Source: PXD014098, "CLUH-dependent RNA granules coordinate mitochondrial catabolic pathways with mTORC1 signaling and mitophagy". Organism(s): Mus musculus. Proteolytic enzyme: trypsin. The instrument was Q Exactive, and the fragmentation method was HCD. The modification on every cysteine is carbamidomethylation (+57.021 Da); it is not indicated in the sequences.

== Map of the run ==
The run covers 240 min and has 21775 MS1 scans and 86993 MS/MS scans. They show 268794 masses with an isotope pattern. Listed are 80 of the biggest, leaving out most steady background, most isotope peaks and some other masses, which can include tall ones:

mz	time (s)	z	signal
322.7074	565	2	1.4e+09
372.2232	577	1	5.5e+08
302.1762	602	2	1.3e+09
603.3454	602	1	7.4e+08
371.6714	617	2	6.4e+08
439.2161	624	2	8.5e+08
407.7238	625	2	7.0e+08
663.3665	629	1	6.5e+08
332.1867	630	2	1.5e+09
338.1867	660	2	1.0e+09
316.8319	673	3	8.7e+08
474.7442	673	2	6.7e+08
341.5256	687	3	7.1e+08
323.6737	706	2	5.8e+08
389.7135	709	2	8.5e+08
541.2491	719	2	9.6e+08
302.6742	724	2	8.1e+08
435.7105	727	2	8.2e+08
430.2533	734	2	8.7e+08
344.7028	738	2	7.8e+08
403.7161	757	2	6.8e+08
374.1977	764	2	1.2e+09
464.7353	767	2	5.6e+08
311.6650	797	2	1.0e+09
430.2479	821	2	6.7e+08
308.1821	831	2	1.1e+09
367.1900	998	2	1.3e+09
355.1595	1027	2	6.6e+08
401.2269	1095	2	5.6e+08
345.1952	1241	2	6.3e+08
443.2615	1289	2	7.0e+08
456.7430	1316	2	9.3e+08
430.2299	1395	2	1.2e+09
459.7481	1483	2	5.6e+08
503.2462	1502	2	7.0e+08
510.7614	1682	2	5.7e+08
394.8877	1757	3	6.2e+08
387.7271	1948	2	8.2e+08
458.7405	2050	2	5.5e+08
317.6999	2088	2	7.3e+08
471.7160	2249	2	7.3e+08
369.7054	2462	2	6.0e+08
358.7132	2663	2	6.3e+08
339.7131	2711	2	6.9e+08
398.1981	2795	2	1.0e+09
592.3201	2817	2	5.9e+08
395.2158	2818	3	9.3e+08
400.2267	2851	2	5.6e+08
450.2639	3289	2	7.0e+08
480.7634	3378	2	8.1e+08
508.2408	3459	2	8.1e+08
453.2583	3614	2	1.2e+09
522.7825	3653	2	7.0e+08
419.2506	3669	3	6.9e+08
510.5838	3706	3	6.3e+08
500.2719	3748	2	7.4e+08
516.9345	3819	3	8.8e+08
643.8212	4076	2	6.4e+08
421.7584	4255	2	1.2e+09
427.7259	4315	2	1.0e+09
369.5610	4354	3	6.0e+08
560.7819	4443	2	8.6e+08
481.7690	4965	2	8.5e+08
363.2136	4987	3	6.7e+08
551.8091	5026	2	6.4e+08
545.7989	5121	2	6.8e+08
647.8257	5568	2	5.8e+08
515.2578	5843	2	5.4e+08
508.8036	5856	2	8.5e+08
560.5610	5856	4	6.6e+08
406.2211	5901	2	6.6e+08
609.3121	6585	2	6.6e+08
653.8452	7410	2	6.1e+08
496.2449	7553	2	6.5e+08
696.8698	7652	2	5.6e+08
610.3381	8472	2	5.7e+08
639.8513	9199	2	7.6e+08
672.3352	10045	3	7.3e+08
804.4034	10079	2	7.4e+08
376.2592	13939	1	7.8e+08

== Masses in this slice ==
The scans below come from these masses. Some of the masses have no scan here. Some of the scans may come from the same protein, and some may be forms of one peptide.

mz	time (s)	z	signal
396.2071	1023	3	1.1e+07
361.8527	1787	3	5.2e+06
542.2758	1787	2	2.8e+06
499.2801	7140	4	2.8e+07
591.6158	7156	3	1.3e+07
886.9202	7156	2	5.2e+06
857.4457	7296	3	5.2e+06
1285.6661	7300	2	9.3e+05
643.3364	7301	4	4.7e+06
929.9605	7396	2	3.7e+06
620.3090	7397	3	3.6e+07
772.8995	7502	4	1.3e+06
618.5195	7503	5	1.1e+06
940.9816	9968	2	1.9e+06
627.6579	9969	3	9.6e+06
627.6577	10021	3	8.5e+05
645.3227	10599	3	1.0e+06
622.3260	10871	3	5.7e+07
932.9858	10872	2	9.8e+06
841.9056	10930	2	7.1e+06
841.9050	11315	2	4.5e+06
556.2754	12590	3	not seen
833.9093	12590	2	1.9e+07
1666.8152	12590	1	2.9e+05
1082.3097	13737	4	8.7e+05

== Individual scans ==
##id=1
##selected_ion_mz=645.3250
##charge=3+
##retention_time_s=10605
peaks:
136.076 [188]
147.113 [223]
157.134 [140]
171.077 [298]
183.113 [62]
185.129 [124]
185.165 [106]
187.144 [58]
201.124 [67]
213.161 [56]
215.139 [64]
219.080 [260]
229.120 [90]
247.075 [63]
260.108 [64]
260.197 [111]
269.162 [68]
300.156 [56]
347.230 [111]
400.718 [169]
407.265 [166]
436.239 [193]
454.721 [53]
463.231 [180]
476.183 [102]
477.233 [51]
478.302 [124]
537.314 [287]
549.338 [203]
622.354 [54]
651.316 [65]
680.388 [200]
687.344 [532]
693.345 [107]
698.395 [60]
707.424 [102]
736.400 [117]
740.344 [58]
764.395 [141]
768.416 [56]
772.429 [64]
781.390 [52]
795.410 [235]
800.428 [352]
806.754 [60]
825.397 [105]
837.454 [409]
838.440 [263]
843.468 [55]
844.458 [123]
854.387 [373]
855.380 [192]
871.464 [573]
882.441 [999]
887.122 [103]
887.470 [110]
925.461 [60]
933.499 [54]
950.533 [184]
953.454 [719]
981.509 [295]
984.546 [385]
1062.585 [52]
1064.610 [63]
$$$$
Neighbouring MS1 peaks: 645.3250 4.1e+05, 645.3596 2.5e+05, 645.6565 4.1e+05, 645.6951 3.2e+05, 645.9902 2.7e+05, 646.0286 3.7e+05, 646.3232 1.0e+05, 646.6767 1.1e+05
Proposed peptides: {"GAMLTHENVVSN(deam)MAAFLK": "99%"}
From: Long-chain-fatty-acid--CoA ligase 5 (Acsl5, Q8JZR0)
Assignments: 882.441 y8, 953.454 b9, 854.387 b8, 981.509 y9, 795.410 y7, 147.113 y1, 549.338 y5, 680.388 y6, 407.265 y3, 478.302 y4, 260.197 y2, 260.108 b3, 925.461 a9, 740.344 b7, 781.390 y14^2, 477.233 b9^2

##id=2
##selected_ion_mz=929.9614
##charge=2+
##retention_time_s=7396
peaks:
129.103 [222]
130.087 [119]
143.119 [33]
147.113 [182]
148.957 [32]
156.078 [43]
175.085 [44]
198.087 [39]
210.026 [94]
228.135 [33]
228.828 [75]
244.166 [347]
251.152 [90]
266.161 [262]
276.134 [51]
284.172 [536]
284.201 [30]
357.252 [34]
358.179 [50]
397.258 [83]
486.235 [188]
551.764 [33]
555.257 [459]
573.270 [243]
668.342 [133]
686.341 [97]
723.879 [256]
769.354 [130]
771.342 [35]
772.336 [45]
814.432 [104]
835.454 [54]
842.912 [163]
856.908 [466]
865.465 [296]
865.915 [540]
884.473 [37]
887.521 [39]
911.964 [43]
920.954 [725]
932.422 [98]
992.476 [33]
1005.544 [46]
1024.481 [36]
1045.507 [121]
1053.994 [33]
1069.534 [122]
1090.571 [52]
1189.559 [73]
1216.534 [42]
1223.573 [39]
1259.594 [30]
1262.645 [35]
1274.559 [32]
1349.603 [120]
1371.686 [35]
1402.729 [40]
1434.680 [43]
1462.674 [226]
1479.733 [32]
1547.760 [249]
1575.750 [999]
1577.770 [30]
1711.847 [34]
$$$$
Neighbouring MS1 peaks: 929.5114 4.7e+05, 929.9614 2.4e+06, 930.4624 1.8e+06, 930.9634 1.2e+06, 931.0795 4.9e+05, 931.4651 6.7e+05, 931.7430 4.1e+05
Proposed peptides: {"(pyro)-QVSDRAEYLGSCLLHK": "99%"}
From: Long-chain-fatty-acid--CoA ligase 5 (Acsl5, Q8JZR0)
Assignments: 1575.750 b14, 920.954 p-H2O^2, 865.915 y15-NH3^2, 284.172 y2, 856.908 b15^2, 266.161 y2-H2O, 723.879 y12^2, 1547.760 a14, 1462.674 b13, 129.103 y1-H2O, 147.113 y1, 769.354 b7, 1045.507 b9, 1349.603 b12, 130.087 y1-NH3, 814.432 y7, 932.422 b8, 251.152 int(LH), 397.258 y3, 1189.559 b11, 1090.571 y9, 1434.680 a13, 551.764 b10^2

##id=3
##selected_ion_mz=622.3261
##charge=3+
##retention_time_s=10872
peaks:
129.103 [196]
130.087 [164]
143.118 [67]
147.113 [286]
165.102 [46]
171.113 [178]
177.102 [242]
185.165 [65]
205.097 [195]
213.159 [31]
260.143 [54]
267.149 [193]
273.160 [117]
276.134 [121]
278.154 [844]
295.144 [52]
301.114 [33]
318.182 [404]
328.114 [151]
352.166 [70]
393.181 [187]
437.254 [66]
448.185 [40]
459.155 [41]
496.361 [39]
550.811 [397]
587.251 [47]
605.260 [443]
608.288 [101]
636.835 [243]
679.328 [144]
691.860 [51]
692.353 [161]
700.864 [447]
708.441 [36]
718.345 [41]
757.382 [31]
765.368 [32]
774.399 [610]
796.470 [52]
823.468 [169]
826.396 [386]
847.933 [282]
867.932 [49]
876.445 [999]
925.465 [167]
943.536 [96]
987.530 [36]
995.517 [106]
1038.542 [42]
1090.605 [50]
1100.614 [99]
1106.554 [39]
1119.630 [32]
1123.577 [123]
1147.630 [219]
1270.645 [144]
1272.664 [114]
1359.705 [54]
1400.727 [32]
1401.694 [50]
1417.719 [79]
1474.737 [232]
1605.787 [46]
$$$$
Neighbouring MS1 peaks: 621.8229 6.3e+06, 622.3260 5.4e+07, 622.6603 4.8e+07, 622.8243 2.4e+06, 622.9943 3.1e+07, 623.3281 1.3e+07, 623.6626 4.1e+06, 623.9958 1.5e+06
Proposed peptides: {"IGFFQGDIRLLPDDMK": "99%"}
From: Long-chain-fatty-acid--CoA ligase 5 (Acsl5, Q8JZR0)
Assignments: 876.445 y15^2, 278.154 y2, 774.399 y13^2, 700.864 y12^2, 605.260 y5, 318.182 b3, 550.811 y9^2, 147.113 y1, 847.933 y14^2, 636.835 y11^2, 1147.630 b10, 129.103 y1-H2O, 267.149 int(FF-CO), 393.181 y3, 171.113 b2, 130.087 y1-NH3, 692.353 y12-NH3^2, 328.114 int(PDD), 276.134 int(FQ), 1272.664 y11, 1100.614 y9, 352.166 int(GFF), 143.118 a2, 260.143 y2-H2O, 295.144 int(FF), 691.860 y12-H2O^2, 867.932 y15-NH3^2, 587.251 y5-H2O, 718.345 y6, 459.155 int(PDDM), 448.185 int(FQGD), 496.361 int(IRLL), 987.530 y8, 301.114 int(QGD), 1400.727 y12, 1119.630 a10
Likely co-fragmented peptide: GFLVFAGCLMK, charge 2, m/z 621.82; its peaks: 205.097 b2, 608.288 y5, 679.328 y6, 826.396 y7, 925.465 y8, 1038.542 y9

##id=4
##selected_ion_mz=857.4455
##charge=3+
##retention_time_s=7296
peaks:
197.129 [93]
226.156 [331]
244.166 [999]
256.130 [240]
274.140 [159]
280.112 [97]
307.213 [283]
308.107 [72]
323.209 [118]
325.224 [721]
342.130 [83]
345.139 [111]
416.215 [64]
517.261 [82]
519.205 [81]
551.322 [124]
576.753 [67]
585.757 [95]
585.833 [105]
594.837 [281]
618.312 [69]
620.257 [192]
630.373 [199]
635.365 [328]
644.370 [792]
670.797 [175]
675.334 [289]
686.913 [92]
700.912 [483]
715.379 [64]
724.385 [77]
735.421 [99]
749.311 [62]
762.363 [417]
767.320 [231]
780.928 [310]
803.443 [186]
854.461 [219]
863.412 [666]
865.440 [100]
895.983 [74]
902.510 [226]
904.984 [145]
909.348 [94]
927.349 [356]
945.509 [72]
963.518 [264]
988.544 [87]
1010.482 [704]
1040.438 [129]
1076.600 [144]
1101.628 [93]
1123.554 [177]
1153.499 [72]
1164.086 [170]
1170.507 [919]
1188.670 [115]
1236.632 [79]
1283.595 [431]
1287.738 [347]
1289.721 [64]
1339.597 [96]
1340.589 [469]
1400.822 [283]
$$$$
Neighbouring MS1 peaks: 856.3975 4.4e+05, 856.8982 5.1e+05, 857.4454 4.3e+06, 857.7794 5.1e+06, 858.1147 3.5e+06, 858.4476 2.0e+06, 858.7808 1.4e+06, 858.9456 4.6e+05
Proposed peptides: {"KPVPPKPEDLSVICFTSGTTGDPK": "99%"}
From: Long-chain-fatty-acid--CoA ligase 5 (Acsl5, Q8JZR0)
Assignments: 244.166 y2, 1170.507 y11, 644.370 b12^2, 325.224 b3, 1010.482 y10, 863.412 y9, 700.912 b13^2, 1283.595 y12, 762.363 y8, 1287.738 b12, 226.156 b2, 635.365 b12-H2O^2, 780.928 b14^2, 675.334 y7, 1400.822 b13, 307.213 b3-H2O, 594.837 b11^2, 854.461 b15^2, 1123.554 y21^2, 1164.086 b22^2, 904.984 b16^2, 551.322 b10^2, 323.209 int(PPK), 1188.670 b11, 585.833 b11-H2O^2, 280.112 int(CF-CO), 585.757 y11^2, 1101.628 b10, 197.129 int(PV), 988.544 b9, 342.130 int(PED), 517.261 y5, 895.983 b16-H2O^2, 308.107 int(CF), 1153.499 y11-NH3, 618.312 y6, 576.753 y11-H2O^2, 416.215 y4

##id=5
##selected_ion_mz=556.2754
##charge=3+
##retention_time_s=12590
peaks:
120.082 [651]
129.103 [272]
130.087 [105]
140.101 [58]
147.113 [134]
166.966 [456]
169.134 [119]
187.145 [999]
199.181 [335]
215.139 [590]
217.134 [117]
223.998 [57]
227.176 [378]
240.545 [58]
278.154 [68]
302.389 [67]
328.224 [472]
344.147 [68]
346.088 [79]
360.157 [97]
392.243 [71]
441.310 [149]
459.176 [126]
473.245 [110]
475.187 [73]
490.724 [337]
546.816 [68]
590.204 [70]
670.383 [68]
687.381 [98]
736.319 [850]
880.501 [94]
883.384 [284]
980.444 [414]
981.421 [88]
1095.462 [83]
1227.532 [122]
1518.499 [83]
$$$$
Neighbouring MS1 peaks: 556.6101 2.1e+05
Proposed peptides: {"TIILMDPFDDDLMK": "99%"}
From: Long-chain-fatty-acid--CoA ligase 5 (Acsl5, Q8JZR0)
Assignments: 187.145 a2, 736.319 y6, 120.082 Imm-F, 215.139 b2, 328.224 b3, 980.444 y8, 227.176 int(II), 490.724 y8^2, 199.181 int(II-CO), 883.384 y7, 129.103 y1-H2O, 441.310 b4, 147.113 y1, 459.176 int(DDDL), 473.245 int(ILMD), 130.087 y1-NH3, 687.381 b6, 360.157 int(DPF), 1095.462 y9, 346.088 int(DDD), 475.187 int(DPFD), 344.147 int(DDL), 278.154 y2

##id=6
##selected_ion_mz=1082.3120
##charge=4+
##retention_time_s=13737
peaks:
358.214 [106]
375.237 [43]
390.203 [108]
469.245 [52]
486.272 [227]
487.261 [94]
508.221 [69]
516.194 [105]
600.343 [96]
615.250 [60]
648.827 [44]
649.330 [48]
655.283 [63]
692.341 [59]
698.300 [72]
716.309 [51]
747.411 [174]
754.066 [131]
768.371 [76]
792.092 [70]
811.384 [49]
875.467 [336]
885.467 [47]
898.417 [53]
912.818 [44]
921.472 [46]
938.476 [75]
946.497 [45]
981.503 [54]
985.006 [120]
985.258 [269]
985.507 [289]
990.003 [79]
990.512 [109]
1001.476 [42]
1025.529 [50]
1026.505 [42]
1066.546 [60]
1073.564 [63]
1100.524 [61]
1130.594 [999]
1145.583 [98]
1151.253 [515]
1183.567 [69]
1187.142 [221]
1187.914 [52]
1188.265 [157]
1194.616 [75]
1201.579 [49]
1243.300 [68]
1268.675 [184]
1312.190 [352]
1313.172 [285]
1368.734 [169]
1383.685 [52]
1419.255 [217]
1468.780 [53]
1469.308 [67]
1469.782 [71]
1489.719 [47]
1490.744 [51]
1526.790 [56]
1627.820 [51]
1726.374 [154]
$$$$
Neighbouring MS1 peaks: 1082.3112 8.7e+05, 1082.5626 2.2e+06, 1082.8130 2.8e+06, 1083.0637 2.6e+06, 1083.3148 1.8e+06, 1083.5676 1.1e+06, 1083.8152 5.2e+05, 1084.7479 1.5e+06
Proposed peptides: {"FLEPIFQPTSDDVTISYLPLAHMFERLVQGILFSCGGK": "90%"}
From: Long-chain-fatty-acid--CoA ligase 5 (Acsl5, Q8JZR0)
Assignments: 1130.594 y20^2, 1151.253 y31^3, 1312.190 y23^2, 875.467 b7, 985.507 y35^4 13C2, 985.258 y35^4 13C, 486.272 int(PIFQ), 1187.142 y21^2, 1419.255 y25^2, 1268.675 y22^2, 747.411 b6, 1368.734 y24^2, 1726.374 y31^2, 754.066 y20^3, 985.006 y35^4, 990.512 y17^2 13C, 390.203 b3, 358.214 int(PIF), 516.194 int(PTSDD), 600.343 b5, 487.261 b4, 990.003 y17^2, 768.371 y7, 938.476 y9, 508.221 y5, 655.283 y6, 1073.564 b9, 1066.546 y10, 981.503 y17-NH3^2, 1468.780 y26^2, 469.245 b4-H2O, 1025.529 y18^2, 1489.719 b13, 921.472 y16^2, 946.497 y25^3, 912.818 y24^3

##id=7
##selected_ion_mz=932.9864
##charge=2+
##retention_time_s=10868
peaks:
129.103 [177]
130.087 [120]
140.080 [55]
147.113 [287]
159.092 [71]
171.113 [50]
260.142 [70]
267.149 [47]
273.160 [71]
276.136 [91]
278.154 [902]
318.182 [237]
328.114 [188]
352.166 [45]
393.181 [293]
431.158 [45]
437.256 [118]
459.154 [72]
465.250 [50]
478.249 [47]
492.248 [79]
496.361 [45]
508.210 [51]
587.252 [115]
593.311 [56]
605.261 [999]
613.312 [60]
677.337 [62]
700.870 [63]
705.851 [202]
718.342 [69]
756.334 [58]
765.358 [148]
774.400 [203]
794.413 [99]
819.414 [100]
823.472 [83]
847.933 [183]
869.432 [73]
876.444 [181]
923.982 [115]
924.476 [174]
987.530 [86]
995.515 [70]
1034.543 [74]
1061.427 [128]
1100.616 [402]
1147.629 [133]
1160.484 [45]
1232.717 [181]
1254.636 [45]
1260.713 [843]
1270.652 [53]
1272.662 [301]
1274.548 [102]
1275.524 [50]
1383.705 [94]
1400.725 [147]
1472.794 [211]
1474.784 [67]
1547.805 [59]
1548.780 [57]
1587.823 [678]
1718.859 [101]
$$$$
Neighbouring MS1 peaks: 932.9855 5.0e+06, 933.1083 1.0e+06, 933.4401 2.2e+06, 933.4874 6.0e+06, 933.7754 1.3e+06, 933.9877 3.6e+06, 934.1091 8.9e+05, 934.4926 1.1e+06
Same neutral mass as scan 3, at another charge and at about the same time. The peaks in common include that scan's y8, y9, y11, y12, y12^2, y13^2, y14^2 and y15^2.
Proposed peptides: {"IGFFQGDIRLLPDDMK": "99%"}
From: Long-chain-fatty-acid--CoA ligase 5 (Acsl5, Q8JZR0)
Assignments: 605.261 y5, 278.154 y2, 1260.713 b11, 1587.823 b14, 1100.616 y9, 1272.662 y11, 393.181 y3, 147.113 y1, 318.182 b3, 1472.794 b13, 774.400 y13^2, 328.114 int(PDD), 847.933 y14^2, 876.444 y15^2, 1232.717 a11, 129.103 y1-H2O, 924.476 p-NH3^2, 765.358 b7, 1400.725 y12, 1147.629 b10, 130.087 y1-NH3, 437.256 a4, 923.982 p-H2O^2, 587.252 y5-H2O, 1718.859 b15, 794.413 b14^2, 1383.705 y12-NH3, 276.136 int(FQ), 987.530 y8, 1034.543 b9, 459.154 int(PDDM), 260.142 y2-H2O, 718.342 y6, 700.870 y12^2, 1547.805 y13, 593.311 b5, 508.210 y4, 171.113 b2, 465.250 b4, 496.361 int(IRLL), 352.166 int(GFF)

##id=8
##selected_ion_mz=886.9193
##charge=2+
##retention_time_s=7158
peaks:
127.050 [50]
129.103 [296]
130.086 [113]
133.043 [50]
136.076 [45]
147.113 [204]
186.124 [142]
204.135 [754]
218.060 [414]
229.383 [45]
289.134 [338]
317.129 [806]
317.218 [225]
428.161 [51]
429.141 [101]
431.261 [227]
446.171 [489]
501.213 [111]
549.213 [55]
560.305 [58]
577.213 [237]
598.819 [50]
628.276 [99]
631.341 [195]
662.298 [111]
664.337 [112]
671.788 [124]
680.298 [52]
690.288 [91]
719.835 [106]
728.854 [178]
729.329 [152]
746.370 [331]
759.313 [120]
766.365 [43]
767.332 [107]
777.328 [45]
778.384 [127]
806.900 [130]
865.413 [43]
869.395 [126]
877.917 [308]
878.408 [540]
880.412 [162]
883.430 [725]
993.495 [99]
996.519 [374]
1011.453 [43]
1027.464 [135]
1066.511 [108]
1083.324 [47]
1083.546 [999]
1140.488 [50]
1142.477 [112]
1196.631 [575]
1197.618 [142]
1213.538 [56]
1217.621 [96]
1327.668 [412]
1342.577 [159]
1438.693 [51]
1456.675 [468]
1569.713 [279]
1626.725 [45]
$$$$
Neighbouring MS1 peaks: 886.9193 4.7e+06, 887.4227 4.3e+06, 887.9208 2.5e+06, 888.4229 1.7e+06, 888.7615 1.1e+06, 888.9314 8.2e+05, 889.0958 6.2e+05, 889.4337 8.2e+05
Proposed peptides: {"CGVEMLSLHDAENIGK": "99%"}
From: Long-chain-fatty-acid--CoA ligase 5 (Acsl5, Q8JZR0)
Assignments: 1083.546 y10, 317.129 b3, 204.135 y2, 883.430 y8, 1196.631 y11, 878.408 p-NH3^2, 446.171 b4, 218.060 b2, 1327.668 y12, 996.519 y9, 289.134 a3, 746.370 y7, 877.917 p-H2O^2, 129.103 y1-H2O, 1569.713 b14, 577.213 b5, 431.261 y4, 317.218 y3, 147.113 y1, 631.341 y6, 728.854 y13^2, 1342.577 b12, 186.124 y2-H2O, 1027.464 b9, 806.900 y15^2, 778.384 y14^2, 671.788 b12^2, 759.313 b7-H2O, 130.086 y1-NH3, 664.337 y12^2, 662.298 a6, 1066.511 y10-NH3, 690.288 b6, 560.305 y5, 1213.538 b11, 549.213 a5, 1438.693 y13-H2O, 428.161 b4-H2O, 133.043 a1, 598.819 y11^2, 1626.725 b15, 777.328 b7, 865.413 y8-H2O

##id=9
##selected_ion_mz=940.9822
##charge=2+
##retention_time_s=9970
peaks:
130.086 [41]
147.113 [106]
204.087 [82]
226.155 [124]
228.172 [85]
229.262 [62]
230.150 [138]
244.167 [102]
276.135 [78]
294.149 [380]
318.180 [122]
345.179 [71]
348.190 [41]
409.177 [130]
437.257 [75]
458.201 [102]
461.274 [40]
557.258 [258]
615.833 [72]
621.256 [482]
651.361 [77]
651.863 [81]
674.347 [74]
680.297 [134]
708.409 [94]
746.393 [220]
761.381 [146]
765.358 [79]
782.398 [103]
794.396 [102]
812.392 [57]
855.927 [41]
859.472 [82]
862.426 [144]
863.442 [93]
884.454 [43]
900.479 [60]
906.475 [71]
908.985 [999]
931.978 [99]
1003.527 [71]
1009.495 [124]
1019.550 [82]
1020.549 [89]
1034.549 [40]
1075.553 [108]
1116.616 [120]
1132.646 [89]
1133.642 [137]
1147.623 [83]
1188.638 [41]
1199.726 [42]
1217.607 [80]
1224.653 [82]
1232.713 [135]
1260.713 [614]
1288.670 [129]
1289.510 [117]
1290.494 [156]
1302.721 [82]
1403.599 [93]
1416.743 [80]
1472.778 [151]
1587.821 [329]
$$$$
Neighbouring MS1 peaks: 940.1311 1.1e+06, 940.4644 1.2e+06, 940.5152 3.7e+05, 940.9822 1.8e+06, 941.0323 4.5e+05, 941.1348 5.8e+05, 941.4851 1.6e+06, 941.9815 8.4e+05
Compared with scan 7, the neutral mass is about 15.99 Da heavier. Recurring here: that scan's b7, b9, b10, b11, b13, b14, b14^2 and y1. Shifted by that mass: scan 7's y2 to 294.149, y3 to 409.177, y5 to 621.256, y8 to 1003.527, y9 to 1116.616.
Proposed peptides: {"IGFFQGDIRLLPDDM(ox)K": "99%"}
From: Long-chain-fatty-acid--CoA ligase 5 (Acsl5, Q8JZR0)
Assignments: 908.985 p-CH4SO^2, 1260.713 b11, 621.256 y5, 294.149 y2, 1587.821 b14, 557.258 y5-CH4SO, 1472.778 b13, 230.150 y2-CH4SO, 1232.713 a11, 409.177 y3, 1288.670 y11, 318.180 b3, 1116.616 y9, 147.113 y1, 782.398 y13^2, 794.396 b14^2, 931.978 p-H2O^2, 1147.623 b10, 1416.743 y12, 765.358 b7, 345.179 y3-CH4SO, 1003.527 y8, 884.454 y15^2, 130.086 y1-NH3, 855.927 y14^2, 1034.549 b9
Likely co-fragmented peptide: VGEGEHAILLLPGMLGSGK, charge 2, m/z 939.51; its peaks: 348.190 y4, 461.274 y5, 680.297 b7, 746.393 y8, 859.472 y9, 906.475 b9, 1019.550 b10, 1132.646 b11

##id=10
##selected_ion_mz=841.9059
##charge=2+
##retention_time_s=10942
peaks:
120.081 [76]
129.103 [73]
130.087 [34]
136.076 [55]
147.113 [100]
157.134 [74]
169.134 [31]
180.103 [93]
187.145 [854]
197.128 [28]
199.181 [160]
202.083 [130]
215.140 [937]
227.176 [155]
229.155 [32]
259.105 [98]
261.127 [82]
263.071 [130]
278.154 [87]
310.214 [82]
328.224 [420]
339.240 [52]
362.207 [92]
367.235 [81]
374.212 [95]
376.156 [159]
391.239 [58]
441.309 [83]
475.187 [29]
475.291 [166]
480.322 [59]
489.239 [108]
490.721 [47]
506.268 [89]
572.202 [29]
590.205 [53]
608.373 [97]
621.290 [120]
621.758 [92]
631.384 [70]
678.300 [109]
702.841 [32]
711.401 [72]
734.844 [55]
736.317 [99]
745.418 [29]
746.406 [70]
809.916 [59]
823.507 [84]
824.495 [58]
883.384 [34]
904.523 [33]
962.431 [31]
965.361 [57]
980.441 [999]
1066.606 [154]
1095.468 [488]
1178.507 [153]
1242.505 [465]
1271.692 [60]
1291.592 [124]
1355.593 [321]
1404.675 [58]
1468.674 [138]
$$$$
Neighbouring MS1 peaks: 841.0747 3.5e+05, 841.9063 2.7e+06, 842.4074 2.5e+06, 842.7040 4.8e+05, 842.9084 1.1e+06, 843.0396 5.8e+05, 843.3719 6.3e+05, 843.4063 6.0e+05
Against scan 5, this peptide measures about 15.99 Da heavier. Recurring here: that scan's b4, y1, y2, y6, y7, y8, y8^2 and y9.
Proposed peptides: {"TIILM(ox)DPFDDDLMK": "99%"}
From: Long-chain-fatty-acid--CoA ligase 5 (Acsl5, Q8JZR0)
Assignments: 980.441 y8, 215.140 b2, 187.145 a2, 1095.468 y9, 1242.505 y10, 328.224 b3, 1355.593 y11, 199.181 int(II-CO), 376.156 int(LM(ox)D), 227.176 int(II), 1178.507 y10-CH4SO, 1468.674 y12, 263.071 int(M(ox)D), 1291.592 y11-CH4SO, 621.290 y5, 678.300 y11^2, 489.239 y4-NH3, 147.113 y1, 736.317 y6, 374.212 y3-NH3, 621.758 y10^2, 506.268 y4, 278.154 y2, 441.309 b4, 261.127 y2-NH3, 310.214 b3-H2O, 120.081 Imm-F, 129.103 y1-H2O, 391.239 y3, 1404.675 y12-CH4SO, 734.844 y12^2, 490.721 y8^2, 130.087 y1-NH3, 883.384 y7, 702.841 y12-CH4SO^2, 962.431 y8-H2O, 475.187 int(DPFD), 197.128 b2-H2O

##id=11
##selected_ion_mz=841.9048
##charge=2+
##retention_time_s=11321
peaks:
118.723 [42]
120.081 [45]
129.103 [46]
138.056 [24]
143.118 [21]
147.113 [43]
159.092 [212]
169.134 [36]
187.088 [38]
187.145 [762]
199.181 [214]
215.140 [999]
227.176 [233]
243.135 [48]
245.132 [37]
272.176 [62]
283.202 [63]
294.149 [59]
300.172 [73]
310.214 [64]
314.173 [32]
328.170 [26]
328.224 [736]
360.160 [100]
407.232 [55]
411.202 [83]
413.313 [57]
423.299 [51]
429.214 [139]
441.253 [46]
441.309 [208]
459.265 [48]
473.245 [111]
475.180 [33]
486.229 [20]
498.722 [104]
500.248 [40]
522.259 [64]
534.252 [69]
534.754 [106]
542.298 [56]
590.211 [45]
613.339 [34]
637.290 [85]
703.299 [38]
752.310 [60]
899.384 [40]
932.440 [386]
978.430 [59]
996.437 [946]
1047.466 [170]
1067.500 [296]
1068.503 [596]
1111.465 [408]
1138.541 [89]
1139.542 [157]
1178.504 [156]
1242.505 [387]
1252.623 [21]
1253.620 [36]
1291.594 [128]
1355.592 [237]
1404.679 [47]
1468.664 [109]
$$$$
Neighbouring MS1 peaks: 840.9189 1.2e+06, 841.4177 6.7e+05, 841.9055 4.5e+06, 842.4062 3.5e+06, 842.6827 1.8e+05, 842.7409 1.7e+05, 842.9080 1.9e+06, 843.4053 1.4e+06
The same precursor as scan 10, but 6 min later. A modification may sit on another residue here, which would move the fragments between the two sites. The peaks in common include that scan's b2, b3, b4, y1, y10, y11 and y12.
Proposed peptides: {"TIILMDPFDDDLM(ox)K": "99%"}
From: Long-chain-fatty-acid--CoA ligase 5 (Acsl5, Q8JZR0)
Assignments: 215.140 b2, 996.437 y8, 187.145 a2, 328.224 b3, 1111.465 y9, 1242.505 y10, 932.440 y8-CH4SO, 1355.592 y11, 227.176 int(II), 199.181 int(II-CO), 441.309 b4, 1047.466 y9-CH4SO, 1178.504 y10-CH4SO, 1291.594 y11-CH4SO, 473.245 int(ILMD), 1468.664 y12, 498.722 y8^2, 360.160 int(LMD), 637.290 y5, 522.259 y4, 310.214 b3-H2O, 752.310 y6, 294.149 y2, 978.430 y8-H2O, 413.313 a4, 407.232 y3, 423.299 b4-H2O, 1404.679 y12-CH4SO, 129.103 y1-H2O, 120.081 Imm-F, 590.211 int(PFDDD), 147.113 y1, 899.384 y7, 703.299 int(PFDDDL), 245.132 int(LM), 475.180 int(DPFD)

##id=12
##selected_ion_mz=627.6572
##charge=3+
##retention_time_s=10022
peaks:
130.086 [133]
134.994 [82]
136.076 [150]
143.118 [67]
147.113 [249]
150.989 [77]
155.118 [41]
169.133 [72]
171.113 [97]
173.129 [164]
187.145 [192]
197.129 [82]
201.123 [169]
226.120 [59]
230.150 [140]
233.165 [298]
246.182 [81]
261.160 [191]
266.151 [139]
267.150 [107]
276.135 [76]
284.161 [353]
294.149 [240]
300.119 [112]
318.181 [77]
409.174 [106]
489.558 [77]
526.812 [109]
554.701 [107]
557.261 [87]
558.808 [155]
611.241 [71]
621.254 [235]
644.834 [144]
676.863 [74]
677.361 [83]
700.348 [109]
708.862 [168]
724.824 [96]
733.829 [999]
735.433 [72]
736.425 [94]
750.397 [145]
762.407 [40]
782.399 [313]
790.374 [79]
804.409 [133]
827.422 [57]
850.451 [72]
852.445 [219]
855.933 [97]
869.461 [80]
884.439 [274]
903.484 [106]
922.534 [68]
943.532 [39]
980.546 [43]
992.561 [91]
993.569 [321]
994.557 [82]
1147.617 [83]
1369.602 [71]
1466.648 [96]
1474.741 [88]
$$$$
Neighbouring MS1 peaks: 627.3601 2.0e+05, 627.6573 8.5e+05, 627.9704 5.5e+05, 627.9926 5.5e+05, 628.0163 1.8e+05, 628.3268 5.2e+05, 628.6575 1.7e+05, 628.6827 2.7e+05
Same neutral mass as scan 9, in a different charge state. The peaks in common include that scan's b10, y1, y2, y3, y5, y13^2, y14^2 and y15^2.
Proposed peptides: {"IGFFQGDIRLLPDDM(ox)K": "99%"}
From: Long-chain-fatty-acid--CoA ligase 5 (Acsl5, Q8JZR0)
Assignments: 782.399 y13^2, 884.439 y15^2, 147.113 y1, 294.149 y2, 621.254 y5, 852.445 y15-CH4SO^2, 708.862 y12^2, 558.808 y9^2, 750.397 y13-CH4SO^2, 644.834 y11^2, 230.150 y2-CH4SO, 130.086 y1-NH3, 700.348 y12-NH3^2, 526.812 y9-CH4SO^2, 409.174 y3, 171.113 b2, 855.933 y14^2, 557.261 y5-CH4SO, 677.361 y12-CH4SO^2 13C, 1147.617 b10, 318.181 b3, 676.863 y12-CH4SO^2, 143.118 a2

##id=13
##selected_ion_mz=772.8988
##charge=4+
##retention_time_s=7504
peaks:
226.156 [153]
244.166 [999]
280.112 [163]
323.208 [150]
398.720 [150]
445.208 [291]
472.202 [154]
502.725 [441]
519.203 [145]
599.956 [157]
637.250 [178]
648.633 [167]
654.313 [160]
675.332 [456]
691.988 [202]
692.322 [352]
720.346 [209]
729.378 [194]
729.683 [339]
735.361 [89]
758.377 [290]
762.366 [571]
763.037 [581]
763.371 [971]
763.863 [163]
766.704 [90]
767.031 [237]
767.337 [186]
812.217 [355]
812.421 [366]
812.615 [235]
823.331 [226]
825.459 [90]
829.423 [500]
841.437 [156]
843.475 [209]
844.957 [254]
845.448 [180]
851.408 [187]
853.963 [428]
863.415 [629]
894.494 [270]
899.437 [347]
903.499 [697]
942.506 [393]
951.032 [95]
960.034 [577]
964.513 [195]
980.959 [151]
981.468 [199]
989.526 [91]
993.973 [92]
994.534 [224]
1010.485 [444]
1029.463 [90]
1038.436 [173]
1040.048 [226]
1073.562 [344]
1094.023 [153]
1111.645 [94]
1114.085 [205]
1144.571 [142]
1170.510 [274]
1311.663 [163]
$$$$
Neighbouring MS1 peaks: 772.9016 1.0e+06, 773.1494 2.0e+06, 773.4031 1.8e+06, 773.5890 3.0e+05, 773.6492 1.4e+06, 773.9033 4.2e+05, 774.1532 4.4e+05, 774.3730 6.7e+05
Relative to scan 4, the neutral mass is about 518.25 Da heavier. Recurring here: that scan's y2, y7, y8, y9, y10 and y11. Moved by the same mass, divided by the ion's charge: that scan's b3 to 843.475 (b7 here), b11^2 to 853.963 (b15^2 here), b12^2 to 903.499 (b16^2 here), b13^2 to 960.034 (b17^2 here), b14^2 to 1040.048 (b18^2 here).
Proposed peptides: {"ENFKKPVPPKPEDLSVICFTSGTTGDPK": "90%"}
From: Long-chain-fatty-acid--CoA ligase 5 (Acsl5, Q8JZR0)
Assignments: 244.166 y2, 903.499 b16^2, 863.415 y9, 960.034 b17^2, 762.366 y8, 675.332 y7, 1010.485 y10, 853.963 b15^2, 1170.510 y11, 894.494 b16-H2O^2, 844.957 b15-H2O^2, 1040.048 b18^2, 843.475 b7, 845.448 b15-NH3^2, 226.156 y2-H2O, 323.208 int(PPK), 951.032 b17-H2O^2, 825.459 b7-H2O, 735.361 y14^2

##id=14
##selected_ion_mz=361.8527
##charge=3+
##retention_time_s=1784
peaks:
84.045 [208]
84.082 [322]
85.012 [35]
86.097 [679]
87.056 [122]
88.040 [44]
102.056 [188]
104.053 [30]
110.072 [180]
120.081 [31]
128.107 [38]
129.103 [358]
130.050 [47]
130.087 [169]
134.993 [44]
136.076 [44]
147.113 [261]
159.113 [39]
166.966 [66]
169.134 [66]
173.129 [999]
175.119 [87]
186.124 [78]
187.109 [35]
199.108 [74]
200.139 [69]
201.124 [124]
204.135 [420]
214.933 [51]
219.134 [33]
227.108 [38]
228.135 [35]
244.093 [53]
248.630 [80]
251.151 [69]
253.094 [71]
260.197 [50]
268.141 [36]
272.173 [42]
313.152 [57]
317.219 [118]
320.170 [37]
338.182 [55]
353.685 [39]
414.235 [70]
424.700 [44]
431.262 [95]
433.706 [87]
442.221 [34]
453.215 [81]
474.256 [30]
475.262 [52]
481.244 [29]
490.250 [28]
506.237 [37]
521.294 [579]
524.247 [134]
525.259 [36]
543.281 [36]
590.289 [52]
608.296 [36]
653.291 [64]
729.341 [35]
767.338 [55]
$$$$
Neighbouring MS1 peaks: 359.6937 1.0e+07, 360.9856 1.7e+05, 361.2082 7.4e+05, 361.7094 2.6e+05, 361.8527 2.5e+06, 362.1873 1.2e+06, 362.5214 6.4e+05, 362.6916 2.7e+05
Compared with scan 8, this peptide measures about 689.29 Da lighter. Shared peaks include that scan's y1, y2, y3 and y4. Shifted by that mass: scan 8's b9 to 338.182 (b3 here), b11 to 524.247 (b5 here), b12 to 653.291 (b6 here).
Proposed peptides: {"SLHDAENIGK": "99%"}
From: Long-chain-fatty-acid--CoA ligase 5 (Acsl5, Q8JZR0)
Assignments: 173.129 a2, 86.097 Imm-L/I, 204.135 y2, 129.103 y1-H2O, 84.082 Imm-K-NH3, 147.113 y1, 84.045 Imm-E-H2O, 102.056 Imm-E, 110.072 Imm-H, 130.087 y1-NH3, 524.247 b5, 201.124 b2, 87.056 Imm-N, 317.219 y3, 431.262 y4, 433.706 y8-NH3^2, 453.215 b4, 186.124 y2-H2O, 253.094 int(HD), 414.235 y4-NH3, 251.151 int(LH), 200.139 int(NI-CO), 653.291 b6, 767.338 b7, 338.182 b3, 244.093 int(EN), 88.040 Imm-D, 159.113 y3^2, 227.108 b4^2, 506.237 b5-H2O, 320.170 b3-H2O, 543.281 y5-NH3, 729.341 y7-NH3, 187.109 y2-NH3, 228.135 int(NI), 442.221 y8^2, 490.250 y9-NH3^2

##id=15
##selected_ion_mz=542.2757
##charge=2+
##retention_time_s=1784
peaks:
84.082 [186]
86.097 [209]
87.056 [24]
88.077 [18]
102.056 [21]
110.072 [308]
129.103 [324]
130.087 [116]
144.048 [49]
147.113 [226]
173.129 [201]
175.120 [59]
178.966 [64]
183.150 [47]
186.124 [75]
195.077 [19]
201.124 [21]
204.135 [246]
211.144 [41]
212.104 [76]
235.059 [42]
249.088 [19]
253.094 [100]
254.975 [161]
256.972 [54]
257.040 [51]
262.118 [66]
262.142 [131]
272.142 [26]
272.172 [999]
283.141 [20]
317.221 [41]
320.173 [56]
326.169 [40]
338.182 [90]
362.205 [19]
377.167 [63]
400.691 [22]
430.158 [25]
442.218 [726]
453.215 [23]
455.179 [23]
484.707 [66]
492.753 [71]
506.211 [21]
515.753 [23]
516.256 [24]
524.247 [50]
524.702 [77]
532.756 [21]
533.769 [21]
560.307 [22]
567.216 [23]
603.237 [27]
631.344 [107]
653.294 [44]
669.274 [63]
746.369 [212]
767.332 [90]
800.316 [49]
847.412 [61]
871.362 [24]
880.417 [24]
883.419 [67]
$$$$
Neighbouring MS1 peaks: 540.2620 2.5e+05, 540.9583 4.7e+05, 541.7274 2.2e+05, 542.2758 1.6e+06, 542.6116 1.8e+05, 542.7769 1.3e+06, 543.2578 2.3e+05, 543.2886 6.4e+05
The same neutral mass as scan 14, in a different charge state and at about the same time. Shared peaks include that scan's b4, b5, b6, b7, y1, y2, y3 and y8^2.
Proposed peptides: {"SLHDAENIGK": "99%"}
From: Long-chain-fatty-acid--CoA ligase 5 (Acsl5, Q8JZR0)
Assignments: 442.218 y8^2, 129.103 y1-H2O, 110.072 Imm-H, 204.135 y2, 147.113 y1, 746.369 y7, 86.097 Imm-L/I, 173.129 a2, 84.082 Imm-K-NH3, 130.087 y1-NH3, 631.344 y6, 253.094 int(HD), 338.182 b3, 767.332 b7, 186.124 y2-H2O, 883.419 y8, 320.173 b3-H2O, 524.247 b5, 653.294 b6, 317.221 y3, 272.142 y5-NH3^2, 430.158 int(DAEN), 87.056 Imm-N, 880.417 b8, 453.215 b4, 560.307 y5, 102.056 Imm-E, 201.124 b2, 533.769 p-NH3^2

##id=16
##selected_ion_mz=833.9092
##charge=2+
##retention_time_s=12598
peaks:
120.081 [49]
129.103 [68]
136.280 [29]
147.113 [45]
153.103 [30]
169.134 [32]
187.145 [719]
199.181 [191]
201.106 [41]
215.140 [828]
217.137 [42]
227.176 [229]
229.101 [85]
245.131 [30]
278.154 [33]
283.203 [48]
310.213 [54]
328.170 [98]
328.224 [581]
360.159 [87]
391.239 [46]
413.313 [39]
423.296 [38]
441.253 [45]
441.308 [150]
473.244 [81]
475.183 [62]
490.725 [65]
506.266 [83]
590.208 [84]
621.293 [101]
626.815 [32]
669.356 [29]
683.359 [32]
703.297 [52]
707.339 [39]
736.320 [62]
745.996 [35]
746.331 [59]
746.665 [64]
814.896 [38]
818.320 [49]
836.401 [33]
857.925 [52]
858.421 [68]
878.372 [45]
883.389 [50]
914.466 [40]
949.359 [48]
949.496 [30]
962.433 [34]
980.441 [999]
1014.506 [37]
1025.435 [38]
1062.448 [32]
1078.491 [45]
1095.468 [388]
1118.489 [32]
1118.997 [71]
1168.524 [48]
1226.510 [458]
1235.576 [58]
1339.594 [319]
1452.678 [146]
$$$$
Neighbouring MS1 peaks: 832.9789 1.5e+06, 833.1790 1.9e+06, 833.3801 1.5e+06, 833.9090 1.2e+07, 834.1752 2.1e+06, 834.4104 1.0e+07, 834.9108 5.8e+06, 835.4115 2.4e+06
The same neutral mass as scan 5, in a different charge state and at about the same time. Shared peaks include scan 5's b4, y1, y2, y6, y7, y8, y8^2 and y9.
Proposed peptides: {"TIILMDPFDDDLMK": "99%"}
From: Long-chain-fatty-acid--CoA ligase 5 (Acsl5, Q8JZR0)
Assignments: 980.441 y8, 215.140 b2, 187.145 a2, 328.224 b3, 1226.510 y10, 1095.468 y9, 1339.594 y11, 227.176 int(II), 199.181 int(II-CO), 441.308 b4, 1452.678 y12, 621.293 y5, 360.159 int(LMD), 590.208 int(PFDDD), 506.266 y4, 473.244 int(ILMD), 129.103 y1-H2O, 490.725 y8^2, 475.183 int(DPFD), 736.320 y6, 310.213 b3-H2O, 703.297 int(PFDDDL), 883.389 y7, 120.081 Imm-F, 391.239 y3, 147.113 y1, 217.137 int(LM-CO), 413.313 a4, 423.296 b4-H2O, 962.433 y8-H2O, 278.154 y2, 245.131 int(LM)

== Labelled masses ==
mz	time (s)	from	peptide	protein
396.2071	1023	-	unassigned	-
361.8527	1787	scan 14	SLHDAENIGK	Acsl5
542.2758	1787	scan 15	SLHDAENIGK	Acsl5
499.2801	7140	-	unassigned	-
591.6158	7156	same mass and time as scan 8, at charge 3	CGVEMLSLHDAENIGK	Acsl5
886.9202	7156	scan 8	CGVEMLSLHDAENIGK	Acsl5
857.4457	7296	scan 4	KPVPPKPEDLSVICFTSGTTGDPK	Acsl5
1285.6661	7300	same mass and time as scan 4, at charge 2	KPVPPKPEDLSVICFTSGTTGDPK	Acsl5
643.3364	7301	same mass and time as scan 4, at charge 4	KPVPPKPEDLSVICFTSGTTGDPK	Acsl5
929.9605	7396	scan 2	(pyro)-QVSDRAEYLGSCLLHK	Acsl5
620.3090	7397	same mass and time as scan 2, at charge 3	(pyro)-QVSDRAEYLGSCLLHK	Acsl5
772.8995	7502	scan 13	ENFKKPVPPKPEDLSVICFTSGTTGDPK	Acsl5
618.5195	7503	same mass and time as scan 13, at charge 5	ENFKKPVPPKPEDLSVICFTSGTTGDPK	Acsl5
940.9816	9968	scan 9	IGFFQGDIRLLPDDM(ox)K	Acsl5
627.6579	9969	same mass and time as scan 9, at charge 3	IGFFQGDIRLLPDDM(ox)K	Acsl5
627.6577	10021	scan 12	IGFFQGDIRLLPDDM(ox)K	Acsl5
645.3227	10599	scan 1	GAMLTHENVVSN(deam)MAAFLK	Acsl5
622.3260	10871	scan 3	IGFFQGDIRLLPDDMK	Acsl5
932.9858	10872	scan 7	IGFFQGDIRLLPDDMK	Acsl5
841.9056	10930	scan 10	TIILM(ox)DPFDDDLMK	Acsl5
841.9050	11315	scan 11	TIILMDPFDDDLM(ox)K	Acsl5
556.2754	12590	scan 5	TIILMDPFDDDLMK	Acsl5
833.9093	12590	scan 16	TIILMDPFDDDLMK	Acsl5
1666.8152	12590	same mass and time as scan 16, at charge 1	TIILMDPFDDDLMK	Acsl5
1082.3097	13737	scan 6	FLEPIFQPTSDDVTISYLPLAHMFERLVQGILFSCGGK	Acsl5

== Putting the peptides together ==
- Scans 1, 2, 3, 4, 5, 6, 7, 8, 9, 10, 11, 12, 13, 14, 15 and 16: 9 peptides of Long-chain-fatty-acid--CoA ligase 5 (Acsl5, Q8JZR0). These scans cover residues 110-125, 208-221 and 226-341 of its 683 residues.